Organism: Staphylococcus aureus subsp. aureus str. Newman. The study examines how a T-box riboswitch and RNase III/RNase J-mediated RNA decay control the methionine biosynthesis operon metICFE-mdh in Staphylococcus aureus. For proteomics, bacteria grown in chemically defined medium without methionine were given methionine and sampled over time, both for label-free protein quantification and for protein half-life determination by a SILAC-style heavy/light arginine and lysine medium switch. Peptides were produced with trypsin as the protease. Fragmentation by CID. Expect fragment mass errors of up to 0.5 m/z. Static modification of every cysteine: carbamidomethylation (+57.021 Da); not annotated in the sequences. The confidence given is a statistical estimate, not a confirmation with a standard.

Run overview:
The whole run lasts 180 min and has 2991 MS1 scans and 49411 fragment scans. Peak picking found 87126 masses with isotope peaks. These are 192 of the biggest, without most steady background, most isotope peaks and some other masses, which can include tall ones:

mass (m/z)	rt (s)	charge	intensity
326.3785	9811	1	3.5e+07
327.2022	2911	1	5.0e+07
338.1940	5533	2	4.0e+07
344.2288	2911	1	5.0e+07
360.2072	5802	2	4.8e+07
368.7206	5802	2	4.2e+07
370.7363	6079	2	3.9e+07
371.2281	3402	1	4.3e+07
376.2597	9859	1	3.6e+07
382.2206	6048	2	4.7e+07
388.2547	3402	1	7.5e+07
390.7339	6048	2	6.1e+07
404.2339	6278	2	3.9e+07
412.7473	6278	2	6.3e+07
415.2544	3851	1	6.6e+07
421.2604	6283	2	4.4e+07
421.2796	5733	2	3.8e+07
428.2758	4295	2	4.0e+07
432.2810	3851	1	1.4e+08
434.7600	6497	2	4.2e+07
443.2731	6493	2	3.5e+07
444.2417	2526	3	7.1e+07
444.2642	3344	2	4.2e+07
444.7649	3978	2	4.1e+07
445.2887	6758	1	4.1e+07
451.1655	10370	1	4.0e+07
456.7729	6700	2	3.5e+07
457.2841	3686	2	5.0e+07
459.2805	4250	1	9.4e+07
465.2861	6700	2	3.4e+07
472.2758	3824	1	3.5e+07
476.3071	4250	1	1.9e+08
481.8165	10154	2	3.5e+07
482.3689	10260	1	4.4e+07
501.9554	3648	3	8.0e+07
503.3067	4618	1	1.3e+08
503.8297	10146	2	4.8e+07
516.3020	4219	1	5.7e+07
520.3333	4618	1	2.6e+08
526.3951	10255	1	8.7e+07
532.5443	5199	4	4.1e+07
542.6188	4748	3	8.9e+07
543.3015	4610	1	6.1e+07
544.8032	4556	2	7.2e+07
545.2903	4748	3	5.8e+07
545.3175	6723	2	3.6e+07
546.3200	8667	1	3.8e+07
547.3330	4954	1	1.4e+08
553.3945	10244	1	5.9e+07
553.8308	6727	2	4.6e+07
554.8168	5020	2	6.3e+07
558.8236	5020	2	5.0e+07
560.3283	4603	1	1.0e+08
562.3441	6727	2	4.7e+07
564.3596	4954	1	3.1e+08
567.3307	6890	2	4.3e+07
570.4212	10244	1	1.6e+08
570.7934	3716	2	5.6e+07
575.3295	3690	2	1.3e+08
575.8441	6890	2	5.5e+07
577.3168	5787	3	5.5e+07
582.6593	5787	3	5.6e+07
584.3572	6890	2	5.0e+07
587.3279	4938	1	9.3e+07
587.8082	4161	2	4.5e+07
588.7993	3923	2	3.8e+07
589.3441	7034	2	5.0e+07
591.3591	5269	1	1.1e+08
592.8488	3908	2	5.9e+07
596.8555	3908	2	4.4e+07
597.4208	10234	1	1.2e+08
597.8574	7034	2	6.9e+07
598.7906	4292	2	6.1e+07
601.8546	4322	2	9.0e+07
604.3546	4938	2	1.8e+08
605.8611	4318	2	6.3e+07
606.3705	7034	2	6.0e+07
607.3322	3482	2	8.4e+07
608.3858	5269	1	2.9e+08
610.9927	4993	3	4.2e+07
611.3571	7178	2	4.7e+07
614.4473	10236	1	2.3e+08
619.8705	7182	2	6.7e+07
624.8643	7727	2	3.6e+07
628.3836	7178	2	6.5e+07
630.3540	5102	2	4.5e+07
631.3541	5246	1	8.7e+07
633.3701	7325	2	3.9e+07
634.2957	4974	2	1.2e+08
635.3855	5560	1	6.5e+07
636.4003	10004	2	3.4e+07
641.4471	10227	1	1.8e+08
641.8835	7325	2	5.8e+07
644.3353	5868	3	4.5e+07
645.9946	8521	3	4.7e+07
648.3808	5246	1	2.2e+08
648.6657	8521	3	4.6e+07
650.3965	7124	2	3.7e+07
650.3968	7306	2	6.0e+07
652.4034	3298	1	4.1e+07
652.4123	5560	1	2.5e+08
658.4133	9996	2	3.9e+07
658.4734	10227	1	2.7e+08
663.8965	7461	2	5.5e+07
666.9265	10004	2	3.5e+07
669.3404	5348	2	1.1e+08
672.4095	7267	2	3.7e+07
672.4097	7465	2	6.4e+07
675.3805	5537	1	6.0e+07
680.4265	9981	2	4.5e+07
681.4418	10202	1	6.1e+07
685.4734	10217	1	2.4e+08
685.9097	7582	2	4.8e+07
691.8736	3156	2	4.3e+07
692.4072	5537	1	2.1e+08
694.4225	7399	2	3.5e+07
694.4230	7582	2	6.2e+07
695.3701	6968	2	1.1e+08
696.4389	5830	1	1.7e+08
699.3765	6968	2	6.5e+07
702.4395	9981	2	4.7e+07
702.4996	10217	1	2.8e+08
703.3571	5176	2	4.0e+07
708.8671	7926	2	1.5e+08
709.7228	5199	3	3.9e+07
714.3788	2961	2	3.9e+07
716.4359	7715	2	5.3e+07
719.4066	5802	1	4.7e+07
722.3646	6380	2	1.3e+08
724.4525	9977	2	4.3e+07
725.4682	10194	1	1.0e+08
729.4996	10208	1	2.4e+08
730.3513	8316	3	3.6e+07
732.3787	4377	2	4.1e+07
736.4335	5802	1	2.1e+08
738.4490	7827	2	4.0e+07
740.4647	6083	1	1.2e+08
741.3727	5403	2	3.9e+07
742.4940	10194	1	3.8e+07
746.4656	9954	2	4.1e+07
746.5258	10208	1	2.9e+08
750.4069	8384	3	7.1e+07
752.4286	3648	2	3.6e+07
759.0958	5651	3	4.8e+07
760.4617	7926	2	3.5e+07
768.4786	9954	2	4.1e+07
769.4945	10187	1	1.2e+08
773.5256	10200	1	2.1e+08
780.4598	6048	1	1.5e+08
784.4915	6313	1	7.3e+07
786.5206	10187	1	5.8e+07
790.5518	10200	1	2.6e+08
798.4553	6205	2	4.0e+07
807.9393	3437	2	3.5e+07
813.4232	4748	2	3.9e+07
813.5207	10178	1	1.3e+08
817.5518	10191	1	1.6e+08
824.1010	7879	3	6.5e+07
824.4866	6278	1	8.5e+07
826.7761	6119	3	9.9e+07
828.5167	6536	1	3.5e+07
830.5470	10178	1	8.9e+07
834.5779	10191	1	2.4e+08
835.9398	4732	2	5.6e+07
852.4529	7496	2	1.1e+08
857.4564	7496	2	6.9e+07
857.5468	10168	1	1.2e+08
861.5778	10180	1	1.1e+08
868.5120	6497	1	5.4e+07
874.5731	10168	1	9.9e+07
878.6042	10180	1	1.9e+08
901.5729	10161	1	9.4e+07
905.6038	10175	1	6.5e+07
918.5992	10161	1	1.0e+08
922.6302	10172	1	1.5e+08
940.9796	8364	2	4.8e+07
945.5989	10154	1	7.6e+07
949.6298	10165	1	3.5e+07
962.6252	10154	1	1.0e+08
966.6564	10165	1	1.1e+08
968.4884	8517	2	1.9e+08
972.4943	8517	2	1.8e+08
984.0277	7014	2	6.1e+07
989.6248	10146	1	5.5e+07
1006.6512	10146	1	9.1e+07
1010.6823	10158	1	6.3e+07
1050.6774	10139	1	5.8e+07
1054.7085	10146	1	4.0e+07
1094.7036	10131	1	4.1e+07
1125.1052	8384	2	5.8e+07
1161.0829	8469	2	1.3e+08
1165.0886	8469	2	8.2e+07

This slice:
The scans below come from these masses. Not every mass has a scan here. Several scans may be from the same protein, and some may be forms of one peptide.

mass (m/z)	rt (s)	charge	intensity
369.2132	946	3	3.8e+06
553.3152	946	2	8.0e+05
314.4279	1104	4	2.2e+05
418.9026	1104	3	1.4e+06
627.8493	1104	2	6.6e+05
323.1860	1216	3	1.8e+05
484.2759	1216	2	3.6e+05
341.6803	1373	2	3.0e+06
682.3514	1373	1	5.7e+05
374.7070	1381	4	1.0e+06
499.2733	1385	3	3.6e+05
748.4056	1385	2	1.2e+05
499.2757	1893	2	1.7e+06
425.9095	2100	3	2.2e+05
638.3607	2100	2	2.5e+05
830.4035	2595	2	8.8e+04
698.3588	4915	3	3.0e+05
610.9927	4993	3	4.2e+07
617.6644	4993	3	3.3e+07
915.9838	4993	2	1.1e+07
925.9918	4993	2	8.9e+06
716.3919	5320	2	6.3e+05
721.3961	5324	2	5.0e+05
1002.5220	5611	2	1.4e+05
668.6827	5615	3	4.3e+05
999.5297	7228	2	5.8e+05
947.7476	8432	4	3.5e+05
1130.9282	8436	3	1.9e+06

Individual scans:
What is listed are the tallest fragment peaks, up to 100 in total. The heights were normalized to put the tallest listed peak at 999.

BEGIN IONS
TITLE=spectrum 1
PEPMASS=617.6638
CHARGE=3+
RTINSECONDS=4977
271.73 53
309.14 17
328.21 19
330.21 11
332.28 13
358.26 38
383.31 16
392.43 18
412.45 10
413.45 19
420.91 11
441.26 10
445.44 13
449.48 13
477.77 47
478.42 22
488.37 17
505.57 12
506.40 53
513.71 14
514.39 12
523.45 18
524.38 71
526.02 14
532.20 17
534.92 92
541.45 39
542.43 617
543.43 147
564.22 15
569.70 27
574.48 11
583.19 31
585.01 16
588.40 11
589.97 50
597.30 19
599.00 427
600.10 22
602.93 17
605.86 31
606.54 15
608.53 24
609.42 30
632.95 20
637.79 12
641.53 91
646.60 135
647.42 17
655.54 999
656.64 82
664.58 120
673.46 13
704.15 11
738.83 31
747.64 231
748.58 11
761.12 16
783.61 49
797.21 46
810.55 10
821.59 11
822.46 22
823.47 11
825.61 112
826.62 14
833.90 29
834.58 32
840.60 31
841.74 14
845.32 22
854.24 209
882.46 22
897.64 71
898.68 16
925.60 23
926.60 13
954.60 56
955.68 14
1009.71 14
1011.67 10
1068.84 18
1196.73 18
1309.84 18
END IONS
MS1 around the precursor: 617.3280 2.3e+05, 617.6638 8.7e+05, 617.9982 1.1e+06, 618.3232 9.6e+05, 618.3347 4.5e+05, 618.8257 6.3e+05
Annotation: y4 = 542.43 | y4++ = 271.73 | y5 = 655.54 | y6 = 783.61 | y7 = 840.60 | y8 = 897.64 | y12++ = 664.58 | y13++ = 747.64 | y14++ = 797.21 | y16++ = 854.24 | y17++ = 882.46 | b5 = 358.26 | b6 = 524.38 | b10 = 954.60 | b10++ = 477.77 | b12++ = 534.92 | b13++ = 599.00 | b17++ = 833.90 | b13-H2O++ = 589.97 | b14-H2O++ = 646.60 | b9 or y15++ = 825.61 | y4 13C = 543.43 | y5 13C = 656.64 | y7 13C = 841.74 | y8 13C = 898.68 | b10 13C = 955.68
Ranking:
1. SGGGVR[Label:13C(6)15N(4)]PGFEGGQLPLFR[Label:13C(6)15N(4)] [99%]
From: Large ribosomal subunit protein uL15 (rplO, A6QJ73)

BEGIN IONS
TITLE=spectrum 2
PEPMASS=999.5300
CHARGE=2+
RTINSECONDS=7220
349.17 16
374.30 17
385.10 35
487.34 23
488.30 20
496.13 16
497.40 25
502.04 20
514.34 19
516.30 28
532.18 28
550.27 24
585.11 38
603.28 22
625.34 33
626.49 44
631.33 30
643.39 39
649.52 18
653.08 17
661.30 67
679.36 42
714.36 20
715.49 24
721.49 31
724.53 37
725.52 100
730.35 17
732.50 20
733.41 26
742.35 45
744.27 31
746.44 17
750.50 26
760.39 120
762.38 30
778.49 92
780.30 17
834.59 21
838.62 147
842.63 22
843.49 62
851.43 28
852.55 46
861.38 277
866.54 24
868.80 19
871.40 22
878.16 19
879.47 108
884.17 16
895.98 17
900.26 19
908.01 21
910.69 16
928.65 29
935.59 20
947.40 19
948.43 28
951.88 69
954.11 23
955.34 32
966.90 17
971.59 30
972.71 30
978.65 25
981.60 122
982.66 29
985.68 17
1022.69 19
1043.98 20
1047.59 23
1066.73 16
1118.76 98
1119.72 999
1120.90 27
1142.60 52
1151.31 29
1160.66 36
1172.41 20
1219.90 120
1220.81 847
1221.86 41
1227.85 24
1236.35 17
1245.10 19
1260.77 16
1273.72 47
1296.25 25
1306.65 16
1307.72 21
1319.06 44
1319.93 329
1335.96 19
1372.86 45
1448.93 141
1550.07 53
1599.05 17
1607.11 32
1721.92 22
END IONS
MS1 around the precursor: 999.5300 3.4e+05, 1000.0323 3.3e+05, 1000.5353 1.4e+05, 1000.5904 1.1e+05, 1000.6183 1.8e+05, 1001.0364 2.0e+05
Annotation: y5 = 497.40 | y6 = 626.49 | y7 = 725.52 | y8 = 838.62 | y11 = 1119.72 | y12 = 1220.81 | y13 = 1319.93 | y14 = 1448.93 | y15 = 1550.07 | y16 = 1607.11 | b5 = 550.27 | b6 = 679.36 | b7 = 778.49 | b8 = 879.47 | b10 = 1047.59 | b11 = 1160.66 | b12 = 1273.72 | b13 = 1372.86 | b6-H2O = 661.30 | b7-H2O = 760.39 | b8-H2O = 861.38 | b11-H2O = 1142.60 | a7 = 750.50 | a8 = 851.43 | y11 13C = 1120.90 | y12 13C = 1221.86
Ranking:
1. FEDGTEVTPALLVESGVVK[Label:13C(6)15N(2)] [99%]
From: Large ribosomal subunit protein uL15 (rplO, A6QJ73)

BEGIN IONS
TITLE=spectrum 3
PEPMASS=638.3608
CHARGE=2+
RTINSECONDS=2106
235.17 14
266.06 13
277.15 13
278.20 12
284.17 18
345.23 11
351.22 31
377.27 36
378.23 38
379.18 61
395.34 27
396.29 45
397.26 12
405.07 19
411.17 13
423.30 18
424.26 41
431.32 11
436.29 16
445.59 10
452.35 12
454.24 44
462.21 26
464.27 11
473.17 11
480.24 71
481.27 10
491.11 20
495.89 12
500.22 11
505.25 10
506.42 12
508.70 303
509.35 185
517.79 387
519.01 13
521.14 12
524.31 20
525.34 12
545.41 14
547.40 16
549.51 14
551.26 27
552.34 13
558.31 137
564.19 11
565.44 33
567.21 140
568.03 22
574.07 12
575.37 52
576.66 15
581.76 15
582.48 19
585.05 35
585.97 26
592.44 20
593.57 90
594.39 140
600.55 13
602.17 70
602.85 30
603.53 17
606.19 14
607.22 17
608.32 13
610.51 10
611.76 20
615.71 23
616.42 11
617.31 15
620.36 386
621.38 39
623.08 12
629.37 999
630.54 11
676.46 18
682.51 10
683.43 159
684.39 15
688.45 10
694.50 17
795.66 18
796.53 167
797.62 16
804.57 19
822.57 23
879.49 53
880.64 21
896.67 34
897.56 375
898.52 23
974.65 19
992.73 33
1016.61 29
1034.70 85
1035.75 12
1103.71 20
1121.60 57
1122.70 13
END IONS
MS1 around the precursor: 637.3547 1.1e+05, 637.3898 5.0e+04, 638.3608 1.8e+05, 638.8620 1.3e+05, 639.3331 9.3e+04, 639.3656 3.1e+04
Annotation: y4 = 454.24 | y6 = 683.43 | y7 = 796.53 | y8 = 897.56 | y9 = 1034.70 | y9++ = 517.79 | y10++ = 567.21 | y11++ = 602.85 | b5 = 480.24 | b6 = 593.57 | b8 = 822.57 | b10 = 992.73 | b11 = 1121.60 | y9-H2O = 1016.61 | y10-H2O++ = 558.31 | b5-H2O = 462.21 | b6-H2O = 575.37 | b11-H2O = 1103.71 | a4 = 351.22 | precursor-H2O++ = 629.37 | b5 13C = 481.27 | y6 13C = 684.39 | y7 13C = 797.62 | y8 13C = 898.52 | y9 13C = 1035.75 | b11 13C = 1122.70
Ranking:
1. AAVHTITQGLEK[Label:13C(6)15N(2)] [99%]
From: NAD-dependent epimerase/dehydratase (NWMN_2375, A0A0H3KAF8)

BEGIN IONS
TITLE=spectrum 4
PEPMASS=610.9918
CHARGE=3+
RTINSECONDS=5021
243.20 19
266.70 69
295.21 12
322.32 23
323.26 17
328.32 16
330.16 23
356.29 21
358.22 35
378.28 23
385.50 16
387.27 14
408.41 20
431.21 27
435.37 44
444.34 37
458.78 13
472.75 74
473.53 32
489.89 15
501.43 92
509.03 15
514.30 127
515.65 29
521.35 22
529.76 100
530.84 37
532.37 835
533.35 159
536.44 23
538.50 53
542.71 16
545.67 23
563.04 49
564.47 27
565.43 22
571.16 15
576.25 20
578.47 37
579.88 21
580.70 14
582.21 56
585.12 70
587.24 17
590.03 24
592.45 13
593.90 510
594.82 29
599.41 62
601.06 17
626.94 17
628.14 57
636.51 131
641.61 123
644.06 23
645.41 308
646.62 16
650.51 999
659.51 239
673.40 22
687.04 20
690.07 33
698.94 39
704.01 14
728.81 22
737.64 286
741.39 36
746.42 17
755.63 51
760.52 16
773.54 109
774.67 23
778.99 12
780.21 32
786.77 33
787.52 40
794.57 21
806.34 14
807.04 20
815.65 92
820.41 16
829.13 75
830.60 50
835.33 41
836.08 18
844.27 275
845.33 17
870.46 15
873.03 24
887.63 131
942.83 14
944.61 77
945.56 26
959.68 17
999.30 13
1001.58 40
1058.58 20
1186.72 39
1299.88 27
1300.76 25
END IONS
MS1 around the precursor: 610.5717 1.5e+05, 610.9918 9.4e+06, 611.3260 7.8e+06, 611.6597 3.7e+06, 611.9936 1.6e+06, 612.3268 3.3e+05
Against scan 1, the neutral mass is about 20.02 Da lighter. The peaks in common include that scan's b5. Moved by the same mass, divided by the ion's charge: that scan's y13++ to 737.64, y16++ to 844.27.
Annotation: y2 = 322.32 | y3 = 435.37 | y4 = 532.37 | y5 = 645.41 | y6 = 773.54 | y7 = 830.60 | y8 = 887.63 | y12++ = 659.51 | y13++ = 737.64 | y16++ = 844.27 | b5 = 358.22 | b6 = 514.30 | b9++ = 408.41 | b10 = 944.61 | b10++ = 472.75 | b11 = 1001.58 | b11++ = 501.43 | b12++ = 529.76 | b13 = 1186.72 | b13++ = 593.90 | b14++ = 650.51 | b15++ = 698.94 | b17++ = 829.13 | b14-H2O++ = 641.61 | y15++ or b9 = 815.65 | y4 13C = 533.35 | y6 13C = 774.67 | b10 13C = 945.56
Ranking:
1. SGGGVRPGFEGGQLPLFR [99%]
From: Large ribosomal subunit protein uL15 (rplO, A6QJ73)

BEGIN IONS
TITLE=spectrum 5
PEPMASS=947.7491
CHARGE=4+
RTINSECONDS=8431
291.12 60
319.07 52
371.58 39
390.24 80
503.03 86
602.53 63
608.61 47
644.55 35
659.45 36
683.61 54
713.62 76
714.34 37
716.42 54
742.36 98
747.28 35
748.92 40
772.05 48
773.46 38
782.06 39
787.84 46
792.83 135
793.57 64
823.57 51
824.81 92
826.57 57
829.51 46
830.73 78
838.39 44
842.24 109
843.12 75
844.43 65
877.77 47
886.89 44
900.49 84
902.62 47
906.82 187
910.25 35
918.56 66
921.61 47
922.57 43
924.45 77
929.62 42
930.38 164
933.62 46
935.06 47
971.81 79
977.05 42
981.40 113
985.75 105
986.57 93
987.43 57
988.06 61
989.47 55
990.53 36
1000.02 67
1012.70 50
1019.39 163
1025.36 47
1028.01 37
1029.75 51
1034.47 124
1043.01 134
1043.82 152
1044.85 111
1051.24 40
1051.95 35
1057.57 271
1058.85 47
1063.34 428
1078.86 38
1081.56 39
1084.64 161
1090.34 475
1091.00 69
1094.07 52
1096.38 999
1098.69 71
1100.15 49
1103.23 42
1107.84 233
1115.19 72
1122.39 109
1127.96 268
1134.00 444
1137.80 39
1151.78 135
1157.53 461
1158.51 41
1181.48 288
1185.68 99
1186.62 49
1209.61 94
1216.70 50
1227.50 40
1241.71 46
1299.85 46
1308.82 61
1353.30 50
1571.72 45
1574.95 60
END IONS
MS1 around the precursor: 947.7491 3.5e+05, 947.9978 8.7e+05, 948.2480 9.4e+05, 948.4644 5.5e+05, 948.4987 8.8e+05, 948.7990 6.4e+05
Annotation: y7 = 773.46 | y9 = 989.47 | y14++ = 742.36 | y15++ = 792.83 | y16++ = 842.24 | y17++ = 906.82 | y19++ = 985.75 | y20++ = 1043.01 | y21++ = 1107.84 | y22++ = 1181.48 | y29+++ = 1063.34 | y30+++ = 1096.38 | y32+++ = 1157.53 | b2 = 319.07 | b4 = 503.03 | b7 = 829.51 | b10 = 1185.68 | b11 = 1299.85 | b13 = 1574.95 | b19++ = 1103.23 | y27-H2O+++ = 981.40 | a2 = 291.12 | y20-H2O++ or y20-NH3++ = 1034.47 | y31+++ or b31+++ = 1134.00 | y9 13C = 990.53 | b10 13C = 1186.62
Ranking:
1. [Delta:H(2)C(2)]-EYAIVNLDQLNKFEDGTEVTPALLVESGVVKNEK [80%]
2. none of these [20%]
From: Large ribosomal subunit protein uL15 (rplO, A6QJ73), if the peptide is right

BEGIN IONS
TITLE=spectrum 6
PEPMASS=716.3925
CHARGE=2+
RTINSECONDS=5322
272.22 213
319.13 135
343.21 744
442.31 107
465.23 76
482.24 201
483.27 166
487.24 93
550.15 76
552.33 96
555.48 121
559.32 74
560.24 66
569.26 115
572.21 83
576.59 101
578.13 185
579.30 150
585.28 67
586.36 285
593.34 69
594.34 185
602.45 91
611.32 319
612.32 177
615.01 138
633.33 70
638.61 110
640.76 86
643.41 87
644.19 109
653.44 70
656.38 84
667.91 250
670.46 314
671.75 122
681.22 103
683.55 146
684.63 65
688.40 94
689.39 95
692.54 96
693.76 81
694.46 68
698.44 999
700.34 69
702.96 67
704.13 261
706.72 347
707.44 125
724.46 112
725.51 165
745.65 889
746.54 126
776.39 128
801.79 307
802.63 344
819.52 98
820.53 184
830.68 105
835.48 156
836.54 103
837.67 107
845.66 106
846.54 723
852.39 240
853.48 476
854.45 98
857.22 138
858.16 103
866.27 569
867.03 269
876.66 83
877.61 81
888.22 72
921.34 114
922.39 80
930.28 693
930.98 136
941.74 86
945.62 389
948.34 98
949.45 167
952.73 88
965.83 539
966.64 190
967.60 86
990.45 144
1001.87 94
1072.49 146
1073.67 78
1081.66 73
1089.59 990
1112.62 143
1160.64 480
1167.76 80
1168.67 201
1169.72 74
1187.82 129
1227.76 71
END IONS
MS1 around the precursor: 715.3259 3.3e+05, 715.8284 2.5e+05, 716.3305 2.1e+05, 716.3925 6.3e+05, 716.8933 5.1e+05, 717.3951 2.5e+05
Annotation: y2 = 272.22 | y3 = 343.21 | y4 = 442.31 | y5 = 555.48 | y6 = 683.55 | y7 = 846.54 | y8 = 945.62 | y10 = 1187.82 | y10++ = 594.34 | b4 = 487.24 | b5 = 586.36 | b9 = 1089.59 | b10 = 1160.64 | b5-NH3 = 569.26 | precursor-H2O++ = 707.44 | y6 13C = 684.63
Ranking:
1. MINQVYQLVAPR [99%]
From: Ribulose-5-phosphate reductase (tarJ, A0A0H3K5U9)

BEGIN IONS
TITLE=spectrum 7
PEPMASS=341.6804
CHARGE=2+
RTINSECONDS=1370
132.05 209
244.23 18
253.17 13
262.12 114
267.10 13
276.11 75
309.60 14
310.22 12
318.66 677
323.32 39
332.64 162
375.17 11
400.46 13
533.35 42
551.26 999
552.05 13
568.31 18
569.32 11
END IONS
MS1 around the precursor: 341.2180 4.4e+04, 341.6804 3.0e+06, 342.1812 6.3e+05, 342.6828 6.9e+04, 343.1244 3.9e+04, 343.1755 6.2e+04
Annotation: y1 = 132.05 | b4 = 323.32 | b6 = 551.26 | b6-H2O = 533.35 | precursor-H2O++ = 332.64
Ranking:
1. GGAHEVI [90%]
From: Large ribosomal subunit protein uL15 (rplO, A6QJ73)

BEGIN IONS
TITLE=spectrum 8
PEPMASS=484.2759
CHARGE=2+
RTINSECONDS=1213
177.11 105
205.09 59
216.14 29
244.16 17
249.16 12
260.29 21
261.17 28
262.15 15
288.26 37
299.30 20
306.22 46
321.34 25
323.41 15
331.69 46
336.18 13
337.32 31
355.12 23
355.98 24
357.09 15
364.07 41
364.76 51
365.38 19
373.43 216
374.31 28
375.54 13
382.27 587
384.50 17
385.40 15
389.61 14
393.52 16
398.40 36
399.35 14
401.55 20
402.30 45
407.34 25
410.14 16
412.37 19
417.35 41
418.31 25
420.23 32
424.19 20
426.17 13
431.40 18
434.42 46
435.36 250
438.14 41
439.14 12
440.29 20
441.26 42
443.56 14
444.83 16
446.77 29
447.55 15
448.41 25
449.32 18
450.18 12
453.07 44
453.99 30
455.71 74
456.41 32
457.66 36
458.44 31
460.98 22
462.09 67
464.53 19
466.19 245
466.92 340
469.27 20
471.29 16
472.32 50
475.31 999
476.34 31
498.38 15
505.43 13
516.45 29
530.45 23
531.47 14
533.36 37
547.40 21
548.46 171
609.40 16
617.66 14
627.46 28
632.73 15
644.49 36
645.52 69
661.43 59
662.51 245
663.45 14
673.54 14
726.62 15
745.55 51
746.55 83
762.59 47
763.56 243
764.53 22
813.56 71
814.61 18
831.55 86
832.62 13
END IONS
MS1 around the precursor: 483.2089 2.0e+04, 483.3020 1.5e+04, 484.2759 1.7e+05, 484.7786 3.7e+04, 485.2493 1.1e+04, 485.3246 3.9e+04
Annotation: y2 = 321.34 | y3 = 435.36 | y4 = 548.46 | y5 = 662.51 | y6 = 763.56 | y6++ = 382.27 | b2 = 205.09 | b3 = 306.22 | b4 = 420.23 | b5 = 533.36 | b7 = 813.56 | y3-H2O = 417.35 | y6-H2O = 745.55 | y6-NH3 = 746.55 | y6-H2O++ = 373.43 | b3-H2O = 288.26 | b4-H2O = 402.30 | a2 = 177.11 | precursor-H2O++ = 475.31 | y5 13C = 663.45 | y6 13C = 764.53 | b7 13C = 814.61
Ranking:
1. GFTNINR[Label:13C(6)15N(4)]K[Label:13C(6)15N(2)] [99%]
From: Large ribosomal subunit protein uL15 (rplO, A6QJ73)

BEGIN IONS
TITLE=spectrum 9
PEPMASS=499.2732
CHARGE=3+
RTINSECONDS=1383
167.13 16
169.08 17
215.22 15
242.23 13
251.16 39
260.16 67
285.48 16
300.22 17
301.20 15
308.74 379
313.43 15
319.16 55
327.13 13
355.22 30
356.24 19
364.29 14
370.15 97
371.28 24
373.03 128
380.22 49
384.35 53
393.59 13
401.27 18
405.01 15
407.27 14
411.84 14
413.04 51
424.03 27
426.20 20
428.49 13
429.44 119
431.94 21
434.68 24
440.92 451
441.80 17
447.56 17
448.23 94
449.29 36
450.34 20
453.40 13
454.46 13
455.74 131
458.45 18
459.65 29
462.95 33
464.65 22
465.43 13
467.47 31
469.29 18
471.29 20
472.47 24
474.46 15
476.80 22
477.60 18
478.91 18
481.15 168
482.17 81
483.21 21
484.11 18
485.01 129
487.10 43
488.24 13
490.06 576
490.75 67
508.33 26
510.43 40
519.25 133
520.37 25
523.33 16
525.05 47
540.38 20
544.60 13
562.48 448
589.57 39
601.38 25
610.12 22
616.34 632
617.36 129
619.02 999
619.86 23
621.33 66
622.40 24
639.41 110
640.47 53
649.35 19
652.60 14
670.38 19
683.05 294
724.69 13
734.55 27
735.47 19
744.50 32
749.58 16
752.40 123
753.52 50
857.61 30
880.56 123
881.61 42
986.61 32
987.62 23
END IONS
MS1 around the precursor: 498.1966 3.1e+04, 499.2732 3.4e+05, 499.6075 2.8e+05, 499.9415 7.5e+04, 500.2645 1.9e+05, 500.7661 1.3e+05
Annotation: y3 = 319.16 | y4 = 448.23 | y5 = 519.25 | y6 = 616.34 | y6++ = 308.74 | y7 = 744.50 | y7++ = 373.03 | y8 = 857.61 | y8++ = 429.44 | y9 = 986.61 | y10++ = 562.48 | y11++ = 619.02 | y12++ = 683.05 | y12+++ = 455.74 | b2 = 260.16 | b4 = 510.43 | b5 = 639.41 | b6 = 752.40 | b7 = 880.56 | b7++ = 440.92 | y9-H2O++ = 485.01 | b3-H2O = 355.22 | b5-H2O = 621.33 | y4 13C = 449.29 | y5 13C = 520.37 | y6 13C = 617.36 | b5 13C = 640.47 | b6 13C = 753.52 | b7 13C = 881.61 | y9 13C = 987.62
Ranking:
1. MKLHELKPAEGSR [99%]
From: Large ribosomal subunit protein uL15 (rplO, A6QJ73)

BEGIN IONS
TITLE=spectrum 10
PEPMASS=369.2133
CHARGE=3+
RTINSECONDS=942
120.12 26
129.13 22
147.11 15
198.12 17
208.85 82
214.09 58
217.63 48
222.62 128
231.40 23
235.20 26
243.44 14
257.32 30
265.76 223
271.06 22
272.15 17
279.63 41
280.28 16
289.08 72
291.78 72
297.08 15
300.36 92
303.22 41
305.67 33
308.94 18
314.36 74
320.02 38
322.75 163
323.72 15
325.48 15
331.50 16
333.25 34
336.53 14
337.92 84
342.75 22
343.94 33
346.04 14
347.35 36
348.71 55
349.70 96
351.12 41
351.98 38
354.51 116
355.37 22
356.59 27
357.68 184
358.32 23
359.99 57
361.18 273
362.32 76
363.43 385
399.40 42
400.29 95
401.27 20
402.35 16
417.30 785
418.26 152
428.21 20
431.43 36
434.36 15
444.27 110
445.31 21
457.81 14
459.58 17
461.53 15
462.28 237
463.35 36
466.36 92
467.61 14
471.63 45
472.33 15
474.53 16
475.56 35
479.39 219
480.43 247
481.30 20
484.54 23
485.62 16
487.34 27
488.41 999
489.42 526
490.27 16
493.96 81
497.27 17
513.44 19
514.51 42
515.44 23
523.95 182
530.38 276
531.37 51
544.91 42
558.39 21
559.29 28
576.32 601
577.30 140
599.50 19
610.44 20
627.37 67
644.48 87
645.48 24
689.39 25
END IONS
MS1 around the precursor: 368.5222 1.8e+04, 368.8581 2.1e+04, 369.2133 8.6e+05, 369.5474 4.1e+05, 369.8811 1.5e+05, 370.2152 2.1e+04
Annotation: y2 = 303.22 | y3 = 417.30 | y4 = 530.38 | y4++ = 265.76 | y5 = 644.48 | y5++ = 322.75 | b2 = 214.09 | b3 = 361.18 | b4 = 462.28 | b5 = 576.32 | b6 = 689.39 | b8++ = 480.43 | y3-NH3 = 400.29 | y8-H2O++ = 466.36 | b4-H2O = 444.27 | b4-H2O++ = 222.62 | a3 = 333.25 | precursor-H2O+++ = 363.43 | imm F = 120.12 | b3 13C = 362.32 | y3-NH3 13C = 401.27 | y3 13C = 418.26 | b4-H2O 13C = 445.31 | b4 13C = 463.35 | y4 13C = 531.37 | b5 13C = 577.30 | y5 13C = 645.48
Ranking:
1. RGFTNINRK [99%]
From: Large ribosomal subunit protein uL15 (rplO, A6QJ73)

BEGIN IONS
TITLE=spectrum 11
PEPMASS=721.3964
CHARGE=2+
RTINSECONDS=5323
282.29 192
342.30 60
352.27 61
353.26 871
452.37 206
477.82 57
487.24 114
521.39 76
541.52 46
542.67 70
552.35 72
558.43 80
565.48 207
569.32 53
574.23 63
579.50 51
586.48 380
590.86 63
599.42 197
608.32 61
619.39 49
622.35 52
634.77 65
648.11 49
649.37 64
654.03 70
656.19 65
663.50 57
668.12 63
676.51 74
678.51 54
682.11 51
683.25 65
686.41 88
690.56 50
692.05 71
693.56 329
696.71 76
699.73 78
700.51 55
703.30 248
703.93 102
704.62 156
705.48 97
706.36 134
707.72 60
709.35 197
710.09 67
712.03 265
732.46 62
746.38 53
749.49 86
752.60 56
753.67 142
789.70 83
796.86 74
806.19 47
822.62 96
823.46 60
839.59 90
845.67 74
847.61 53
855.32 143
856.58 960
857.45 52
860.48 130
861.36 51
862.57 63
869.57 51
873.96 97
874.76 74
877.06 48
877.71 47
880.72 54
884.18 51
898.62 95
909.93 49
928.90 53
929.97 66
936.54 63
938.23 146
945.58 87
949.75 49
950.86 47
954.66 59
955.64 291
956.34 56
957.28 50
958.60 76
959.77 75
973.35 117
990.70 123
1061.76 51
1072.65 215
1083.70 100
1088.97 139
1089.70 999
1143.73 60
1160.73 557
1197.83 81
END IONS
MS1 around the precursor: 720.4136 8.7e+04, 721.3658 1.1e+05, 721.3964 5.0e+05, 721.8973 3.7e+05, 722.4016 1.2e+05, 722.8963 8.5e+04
Compared with scan 6, this peptide measures about 10.01 Da heavier. The peaks in common include scan 6's b4, b5, b9 and b10. Moved by the same mass: that scan's y2 to 282.29, y3 to 353.26, y4 to 452.37, y5 to 565.48, y6 to 693.56.
Annotation: y2 = 282.29 | y3 = 353.26 | y4 = 452.37 | y5 = 565.48 | y6 = 693.56 | y7 = 856.58 | y8 = 955.64 | y9 = 1083.70 | y10 = 1197.83 | y10++ = 599.42 | b4 = 487.24 | b5 = 586.48 | b6 = 749.49 | b8 = 990.70 | b9 = 1089.70 | b10 = 1160.73 | y6-NH3 = 676.51 | y7-NH3 = 839.59 | b3-NH3 = 342.30 | b5-NH3 = 569.32 | b6-NH3 = 732.46 | b7-NH3 = 860.48 | b9-NH3 = 1072.65 | b10-NH3 = 1143.73 | a5 = 558.43 | y7 13C = 857.45 | b7-NH3 13C = 861.36
Ranking:
1. MINQVYQLVAPR[Label:13C(6)15N(4)] [99%]
From: Ribulose-5-phosphate reductase (tarJ, A0A0H3K5U9)

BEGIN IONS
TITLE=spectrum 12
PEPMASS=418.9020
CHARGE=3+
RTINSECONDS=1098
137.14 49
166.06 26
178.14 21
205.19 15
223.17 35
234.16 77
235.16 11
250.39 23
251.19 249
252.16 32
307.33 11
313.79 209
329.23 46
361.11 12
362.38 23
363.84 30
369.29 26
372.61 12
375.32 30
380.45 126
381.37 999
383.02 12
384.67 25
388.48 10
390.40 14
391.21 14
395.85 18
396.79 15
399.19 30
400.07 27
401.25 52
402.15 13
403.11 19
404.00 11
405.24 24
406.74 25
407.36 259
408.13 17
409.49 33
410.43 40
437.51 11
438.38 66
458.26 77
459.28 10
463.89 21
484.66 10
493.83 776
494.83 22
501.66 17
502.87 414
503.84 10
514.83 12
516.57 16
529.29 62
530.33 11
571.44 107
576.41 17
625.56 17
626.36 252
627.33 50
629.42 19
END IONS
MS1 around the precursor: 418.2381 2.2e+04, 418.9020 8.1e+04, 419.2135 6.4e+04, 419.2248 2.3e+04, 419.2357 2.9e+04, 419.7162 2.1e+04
Annotation: y3 = 329.23 | y4 = 458.26 | y5 = 529.29 | y6 = 626.36 | y6++ = 313.79 | y8++ = 438.38 | y9++ = 502.87 | y10++ = 571.44 | y10+++ = 381.37 | b2 = 251.19 | b6++ = 363.84 | b8++ = 463.89 | y9-H2O++ = 493.83 | a2 = 223.17 | y4 13C = 459.28 | y5 13C = 530.33 | y6 13C = 627.33
Ranking:
1. LHELK[Label:13C(6)15N(2)]PAEGSR[Label:13C(6)15N(4)] [99%]
From: Large ribosomal subunit protein uL15 (rplO, A6QJ73)

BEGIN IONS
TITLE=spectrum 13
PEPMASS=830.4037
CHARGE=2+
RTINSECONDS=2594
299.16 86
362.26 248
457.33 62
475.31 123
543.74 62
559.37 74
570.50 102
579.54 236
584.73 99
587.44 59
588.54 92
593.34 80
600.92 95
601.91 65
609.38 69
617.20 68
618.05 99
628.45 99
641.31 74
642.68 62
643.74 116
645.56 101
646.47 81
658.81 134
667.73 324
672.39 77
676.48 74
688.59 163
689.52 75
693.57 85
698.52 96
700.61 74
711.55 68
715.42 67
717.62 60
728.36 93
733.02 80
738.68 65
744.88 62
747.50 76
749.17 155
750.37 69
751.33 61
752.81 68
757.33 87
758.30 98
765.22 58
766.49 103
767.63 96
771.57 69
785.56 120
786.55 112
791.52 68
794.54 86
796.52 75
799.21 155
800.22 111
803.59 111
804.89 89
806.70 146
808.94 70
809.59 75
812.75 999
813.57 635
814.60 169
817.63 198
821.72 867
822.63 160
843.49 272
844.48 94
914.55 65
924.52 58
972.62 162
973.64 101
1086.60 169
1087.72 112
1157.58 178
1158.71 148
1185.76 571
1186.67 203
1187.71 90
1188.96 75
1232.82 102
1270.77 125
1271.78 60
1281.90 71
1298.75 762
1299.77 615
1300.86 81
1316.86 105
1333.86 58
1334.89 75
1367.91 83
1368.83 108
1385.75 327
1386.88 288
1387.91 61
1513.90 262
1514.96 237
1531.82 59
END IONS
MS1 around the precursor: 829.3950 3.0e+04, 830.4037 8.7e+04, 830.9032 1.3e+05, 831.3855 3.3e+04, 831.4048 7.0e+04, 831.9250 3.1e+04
Annotation: y3 = 362.26 | y4 = 475.31 | y6 = 688.59 | y7 = 817.63 | y10++ = 588.54 | y11 = 1232.82 | y11++ = 617.20 | y12 = 1333.86 | y12++ = 667.73 | y13++ = 749.17 | b6 = 728.36 | b7 = 843.49 | b8 = 972.62 | b9 = 1086.60 | b10 = 1185.76 | b11 = 1298.75 | b12 = 1385.75 | b13 = 1513.90 | y8-H2O = 914.55 | b6-NH3 = 711.55 | b12-NH3 = 1368.83 | a4 = 457.33 | a6 = 700.61 | a11 = 1270.77 | precursor-H2O++ = 821.72 | y6 13C = 689.52 | b7 13C = 844.48 | b8 13C = 973.64 | b9 13C = 1087.72 | b10 13C = 1186.67 | b11 13C = 1299.77 | b12 13C = 1386.88 | b13 13C = 1514.96
Ranking:
1. YYTGSRDENVLSQK [99%]
From: Ribulose-5-phosphate reductase (tarJ, A0A0H3K5U9)

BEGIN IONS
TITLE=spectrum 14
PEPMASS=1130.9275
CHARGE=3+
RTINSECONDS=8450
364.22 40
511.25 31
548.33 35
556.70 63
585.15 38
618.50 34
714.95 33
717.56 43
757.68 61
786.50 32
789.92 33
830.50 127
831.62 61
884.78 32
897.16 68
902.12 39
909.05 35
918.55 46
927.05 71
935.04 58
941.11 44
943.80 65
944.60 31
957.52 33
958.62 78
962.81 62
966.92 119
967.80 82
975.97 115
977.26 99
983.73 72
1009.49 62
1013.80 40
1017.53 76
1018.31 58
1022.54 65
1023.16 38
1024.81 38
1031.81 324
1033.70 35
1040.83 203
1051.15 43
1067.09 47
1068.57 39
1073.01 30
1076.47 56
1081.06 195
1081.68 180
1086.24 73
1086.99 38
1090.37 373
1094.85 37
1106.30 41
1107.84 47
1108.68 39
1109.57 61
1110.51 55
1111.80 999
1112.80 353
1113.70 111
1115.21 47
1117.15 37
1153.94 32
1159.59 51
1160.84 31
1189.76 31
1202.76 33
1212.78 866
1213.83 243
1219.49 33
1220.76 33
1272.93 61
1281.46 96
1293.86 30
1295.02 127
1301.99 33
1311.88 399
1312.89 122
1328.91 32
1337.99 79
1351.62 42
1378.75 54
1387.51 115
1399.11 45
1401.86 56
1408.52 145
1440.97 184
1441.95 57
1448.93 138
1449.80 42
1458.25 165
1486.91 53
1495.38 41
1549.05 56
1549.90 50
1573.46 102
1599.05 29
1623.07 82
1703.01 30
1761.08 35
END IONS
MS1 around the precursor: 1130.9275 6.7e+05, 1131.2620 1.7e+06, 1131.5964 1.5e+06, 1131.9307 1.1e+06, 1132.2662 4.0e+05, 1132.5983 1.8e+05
Annotation: y6 = 618.50 | y7 = 717.56 | y8 = 830.50 | y9 = 943.80 | y11 = 1111.80 | y12 = 1212.78 | y13 = 1311.88 | y14 = 1440.97 | y16 = 1599.05 | y24++ = 1295.02 | y26++ = 1408.52 | y27++ = 1458.25 | b3 = 364.22 | b8 = 918.55 | b10 = 1159.59 | b12 = 1401.86 | b15++ = 897.16 | b17++ = 975.97 | b18++ = 1040.83 | b19++ = 1090.37 | b23++ = 1281.46 | b25++ = 1387.51 | b27++ = 1495.38 | b29++ = 1573.46 | b30++ = 1623.07 | y13-H2O = 1293.86 | y27-H2O++ = 1448.93 | b7-NH3 = 786.50 | b18-H2O++ = 1031.81 | b19-H2O++ = 1081.06 | y8 13C = 831.62 | y9 13C = 944.60 | y11 13C = 1112.80 | y12 13C = 1213.83 | y13 13C = 1312.89 | y14 13C = 1441.95
Ranking:
1. EYAIVNLDQLNKFEDGTEVTPALLVESGVVK [99%]
From: Large ribosomal subunit protein uL15 (rplO, A6QJ73)

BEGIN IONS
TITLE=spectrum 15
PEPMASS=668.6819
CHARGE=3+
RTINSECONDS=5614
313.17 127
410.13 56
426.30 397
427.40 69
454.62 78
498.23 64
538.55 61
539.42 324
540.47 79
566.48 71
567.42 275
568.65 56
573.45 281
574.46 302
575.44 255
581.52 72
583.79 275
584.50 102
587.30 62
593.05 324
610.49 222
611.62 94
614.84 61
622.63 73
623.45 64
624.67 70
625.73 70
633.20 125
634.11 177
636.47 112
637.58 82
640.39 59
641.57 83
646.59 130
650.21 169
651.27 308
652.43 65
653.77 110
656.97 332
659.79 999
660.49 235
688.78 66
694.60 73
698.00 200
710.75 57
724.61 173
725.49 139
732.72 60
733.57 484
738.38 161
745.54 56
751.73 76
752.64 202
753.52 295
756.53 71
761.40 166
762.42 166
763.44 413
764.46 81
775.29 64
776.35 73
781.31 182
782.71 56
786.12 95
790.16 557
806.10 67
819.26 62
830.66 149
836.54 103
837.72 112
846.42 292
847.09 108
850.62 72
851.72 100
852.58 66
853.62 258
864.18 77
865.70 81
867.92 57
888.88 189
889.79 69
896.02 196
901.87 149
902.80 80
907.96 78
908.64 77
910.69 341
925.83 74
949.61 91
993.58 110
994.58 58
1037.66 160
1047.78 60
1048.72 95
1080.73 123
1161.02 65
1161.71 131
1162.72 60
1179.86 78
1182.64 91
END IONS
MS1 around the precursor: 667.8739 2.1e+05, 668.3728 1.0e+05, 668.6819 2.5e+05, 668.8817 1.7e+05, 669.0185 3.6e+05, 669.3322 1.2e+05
Annotation: y2 = 313.17 | y3 = 426.30 | y4 = 539.42 | y5 = 610.49 | y6 = 738.38 | y7 = 853.62 | y14++ = 806.10 | b5 = 636.47 | b8 = 993.58 | b9 = 1080.73 | b11++ = 634.11 | b12++ = 698.00 | b13++ = 733.57 | b14++ = 790.16 | b16++ = 910.69 | b10-H2O++ = 567.42 | b13-H2O++ = 724.61 | b15-H2O++ = 837.72 | y7-NH3 or a7 = 836.54 | b15++ or b7-H2O = 846.42 | y4 13C = 540.47 | y5 13C = 611.62 | b8 13C = 994.58
Ranking:
1. K[Label:13C(6)15N(2)]QELEDLESADQALLQR[Label:13C(6)15N(4)] [99%]
From: DNA repair protein RecN (recN, A0A0H3KCW4)

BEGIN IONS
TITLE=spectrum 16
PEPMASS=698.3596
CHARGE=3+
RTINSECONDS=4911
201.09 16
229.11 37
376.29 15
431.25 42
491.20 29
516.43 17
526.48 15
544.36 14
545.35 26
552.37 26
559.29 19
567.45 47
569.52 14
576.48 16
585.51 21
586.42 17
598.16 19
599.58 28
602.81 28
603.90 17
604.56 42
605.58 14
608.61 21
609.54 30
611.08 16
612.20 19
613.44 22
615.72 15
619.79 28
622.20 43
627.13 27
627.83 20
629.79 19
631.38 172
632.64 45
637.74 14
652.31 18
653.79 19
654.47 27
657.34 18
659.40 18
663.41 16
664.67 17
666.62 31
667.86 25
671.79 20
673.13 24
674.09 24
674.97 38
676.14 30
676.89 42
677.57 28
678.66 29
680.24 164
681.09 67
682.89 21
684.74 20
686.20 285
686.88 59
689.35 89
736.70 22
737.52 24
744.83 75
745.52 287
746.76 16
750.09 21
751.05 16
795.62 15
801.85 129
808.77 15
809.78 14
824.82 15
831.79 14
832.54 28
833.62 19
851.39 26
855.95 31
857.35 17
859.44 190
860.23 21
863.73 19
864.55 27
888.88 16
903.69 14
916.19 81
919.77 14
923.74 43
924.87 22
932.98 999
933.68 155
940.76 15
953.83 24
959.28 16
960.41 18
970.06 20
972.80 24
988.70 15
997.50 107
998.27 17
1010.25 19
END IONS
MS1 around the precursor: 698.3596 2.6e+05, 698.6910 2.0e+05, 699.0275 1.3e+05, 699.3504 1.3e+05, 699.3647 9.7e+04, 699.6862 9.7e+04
Annotation: y6 = 609.54 | y7 = 737.52 | y9 = 923.74 | y12++ = 631.38 | y14++ = 745.52 | y15++ = 801.85 | y16++ = 859.44 | y17++ = 932.98 | y18++ = 997.50 | b5 = 604.56 | b7 = 832.54 | b5 13C = 605.58 | b7 13C = 833.62 | y9 13C = 924.87
Ranking:
1. VEFDIVEGDR[Label:13C(6)15N(4)]GEQAANVVK[Label:13C(6)15N(2)] [99%]
From: Cold shock protein CspA (cspC, A0A0H3K7M2)

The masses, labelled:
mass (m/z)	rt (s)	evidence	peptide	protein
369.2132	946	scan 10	RGFTNINRK	rplO
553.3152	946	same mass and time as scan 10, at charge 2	RGFTNINRK	rplO
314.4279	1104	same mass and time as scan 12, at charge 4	LHELK[Label:13C(6)15N(2)]PAEGSR[Label:13C(6)15N(4)]	rplO
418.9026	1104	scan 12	LHELK[Label:13C(6)15N(2)]PAEGSR[Label:13C(6)15N(4)]	rplO
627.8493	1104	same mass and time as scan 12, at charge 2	LHELK[Label:13C(6)15N(2)]PAEGSR[Label:13C(6)15N(4)]	rplO
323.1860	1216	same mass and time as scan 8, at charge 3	GFTNINR[Label:13C(6)15N(4)]K[Label:13C(6)15N(2)]	rplO
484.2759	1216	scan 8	GFTNINR[Label:13C(6)15N(4)]K[Label:13C(6)15N(2)]	rplO
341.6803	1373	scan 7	GGAHEVI	rplO
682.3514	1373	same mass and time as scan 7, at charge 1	GGAHEVI	rplO
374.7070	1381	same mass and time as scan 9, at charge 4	MKLHELKPAEGSR	rplO
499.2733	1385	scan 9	MKLHELKPAEGSR	rplO
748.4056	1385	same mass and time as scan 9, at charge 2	MKLHELKPAEGSR	rplO
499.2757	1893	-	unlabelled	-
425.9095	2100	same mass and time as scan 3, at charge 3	AAVHTITQGLEK[Label:13C(6)15N(2)]	NAD-dependent epimerase/dehydratase (A0A0H3KAF8)
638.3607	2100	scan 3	AAVHTITQGLEK[Label:13C(6)15N(2)]	NAD-dependent epimerase/dehydratase (A0A0H3KAF8)
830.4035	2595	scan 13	YYTGSRDENVLSQK	tarJ
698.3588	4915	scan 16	VEFDIVEGDR[Label:13C(6)15N(4)]GEQAANVVK[Label:13C(6)15N(2)]	cspC
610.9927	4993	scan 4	SGGGVRPGFEGGQLPLFR	rplO
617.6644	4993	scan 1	SGGGVR[Label:13C(6)15N(4)]PGFEGGQLPLFR[Label:13C(6)15N(4)]	rplO
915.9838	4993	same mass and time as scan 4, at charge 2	SGGGVRPGFEGGQLPLFR	rplO
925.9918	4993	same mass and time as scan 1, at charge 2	SGGGVR[Label:13C(6)15N(4)]PGFEGGQLPLFR[Label:13C(6)15N(4)]	rplO
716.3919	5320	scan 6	MINQVYQLVAPR	tarJ
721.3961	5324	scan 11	MINQVYQLVAPR[Label:13C(6)15N(4)]	tarJ
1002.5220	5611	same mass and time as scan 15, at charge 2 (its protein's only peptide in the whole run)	K[Label:13C(6)15N(2)]QELEDLESADQALLQR[Label:13C(6)15N(4)]	recN (rests on one peptide)
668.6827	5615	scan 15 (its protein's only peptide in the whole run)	K[Label:13C(6)15N(2)]QELEDLESADQALLQR[Label:13C(6)15N(4)]	recN (rests on one peptide)
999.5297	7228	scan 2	FEDGTEVTPALLVESGVVK[Label:13C(6)15N(2)]	rplO
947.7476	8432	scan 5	[Delta:H(2)C(2)]-EYAIVNLDQLNKFEDGTEVTPALLVESGVVKNEK (uncertain)	rplO, if the peptide is right
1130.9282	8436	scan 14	EYAIVNLDQLNKFEDGTEVTPALLVESGVVK	rplO

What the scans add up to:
- Scans 1, 2, 4, 7, 8, 9, 10, 12 and 14: 8 peptides of Large ribosomal subunit protein uL15 (rplO, A6QJ73). These scans cover residues 1-13, 42-59, 64-103 and 140-146 of its 146 residues. Scan 5 may belong here too.
- Scans 6, 11 and 13: 2 peptides of Ribulose-5-phosphate reductase (tarJ, A0A0H3K5U9). These scans cover residues 1-12 and 44-57 of its 341 residues.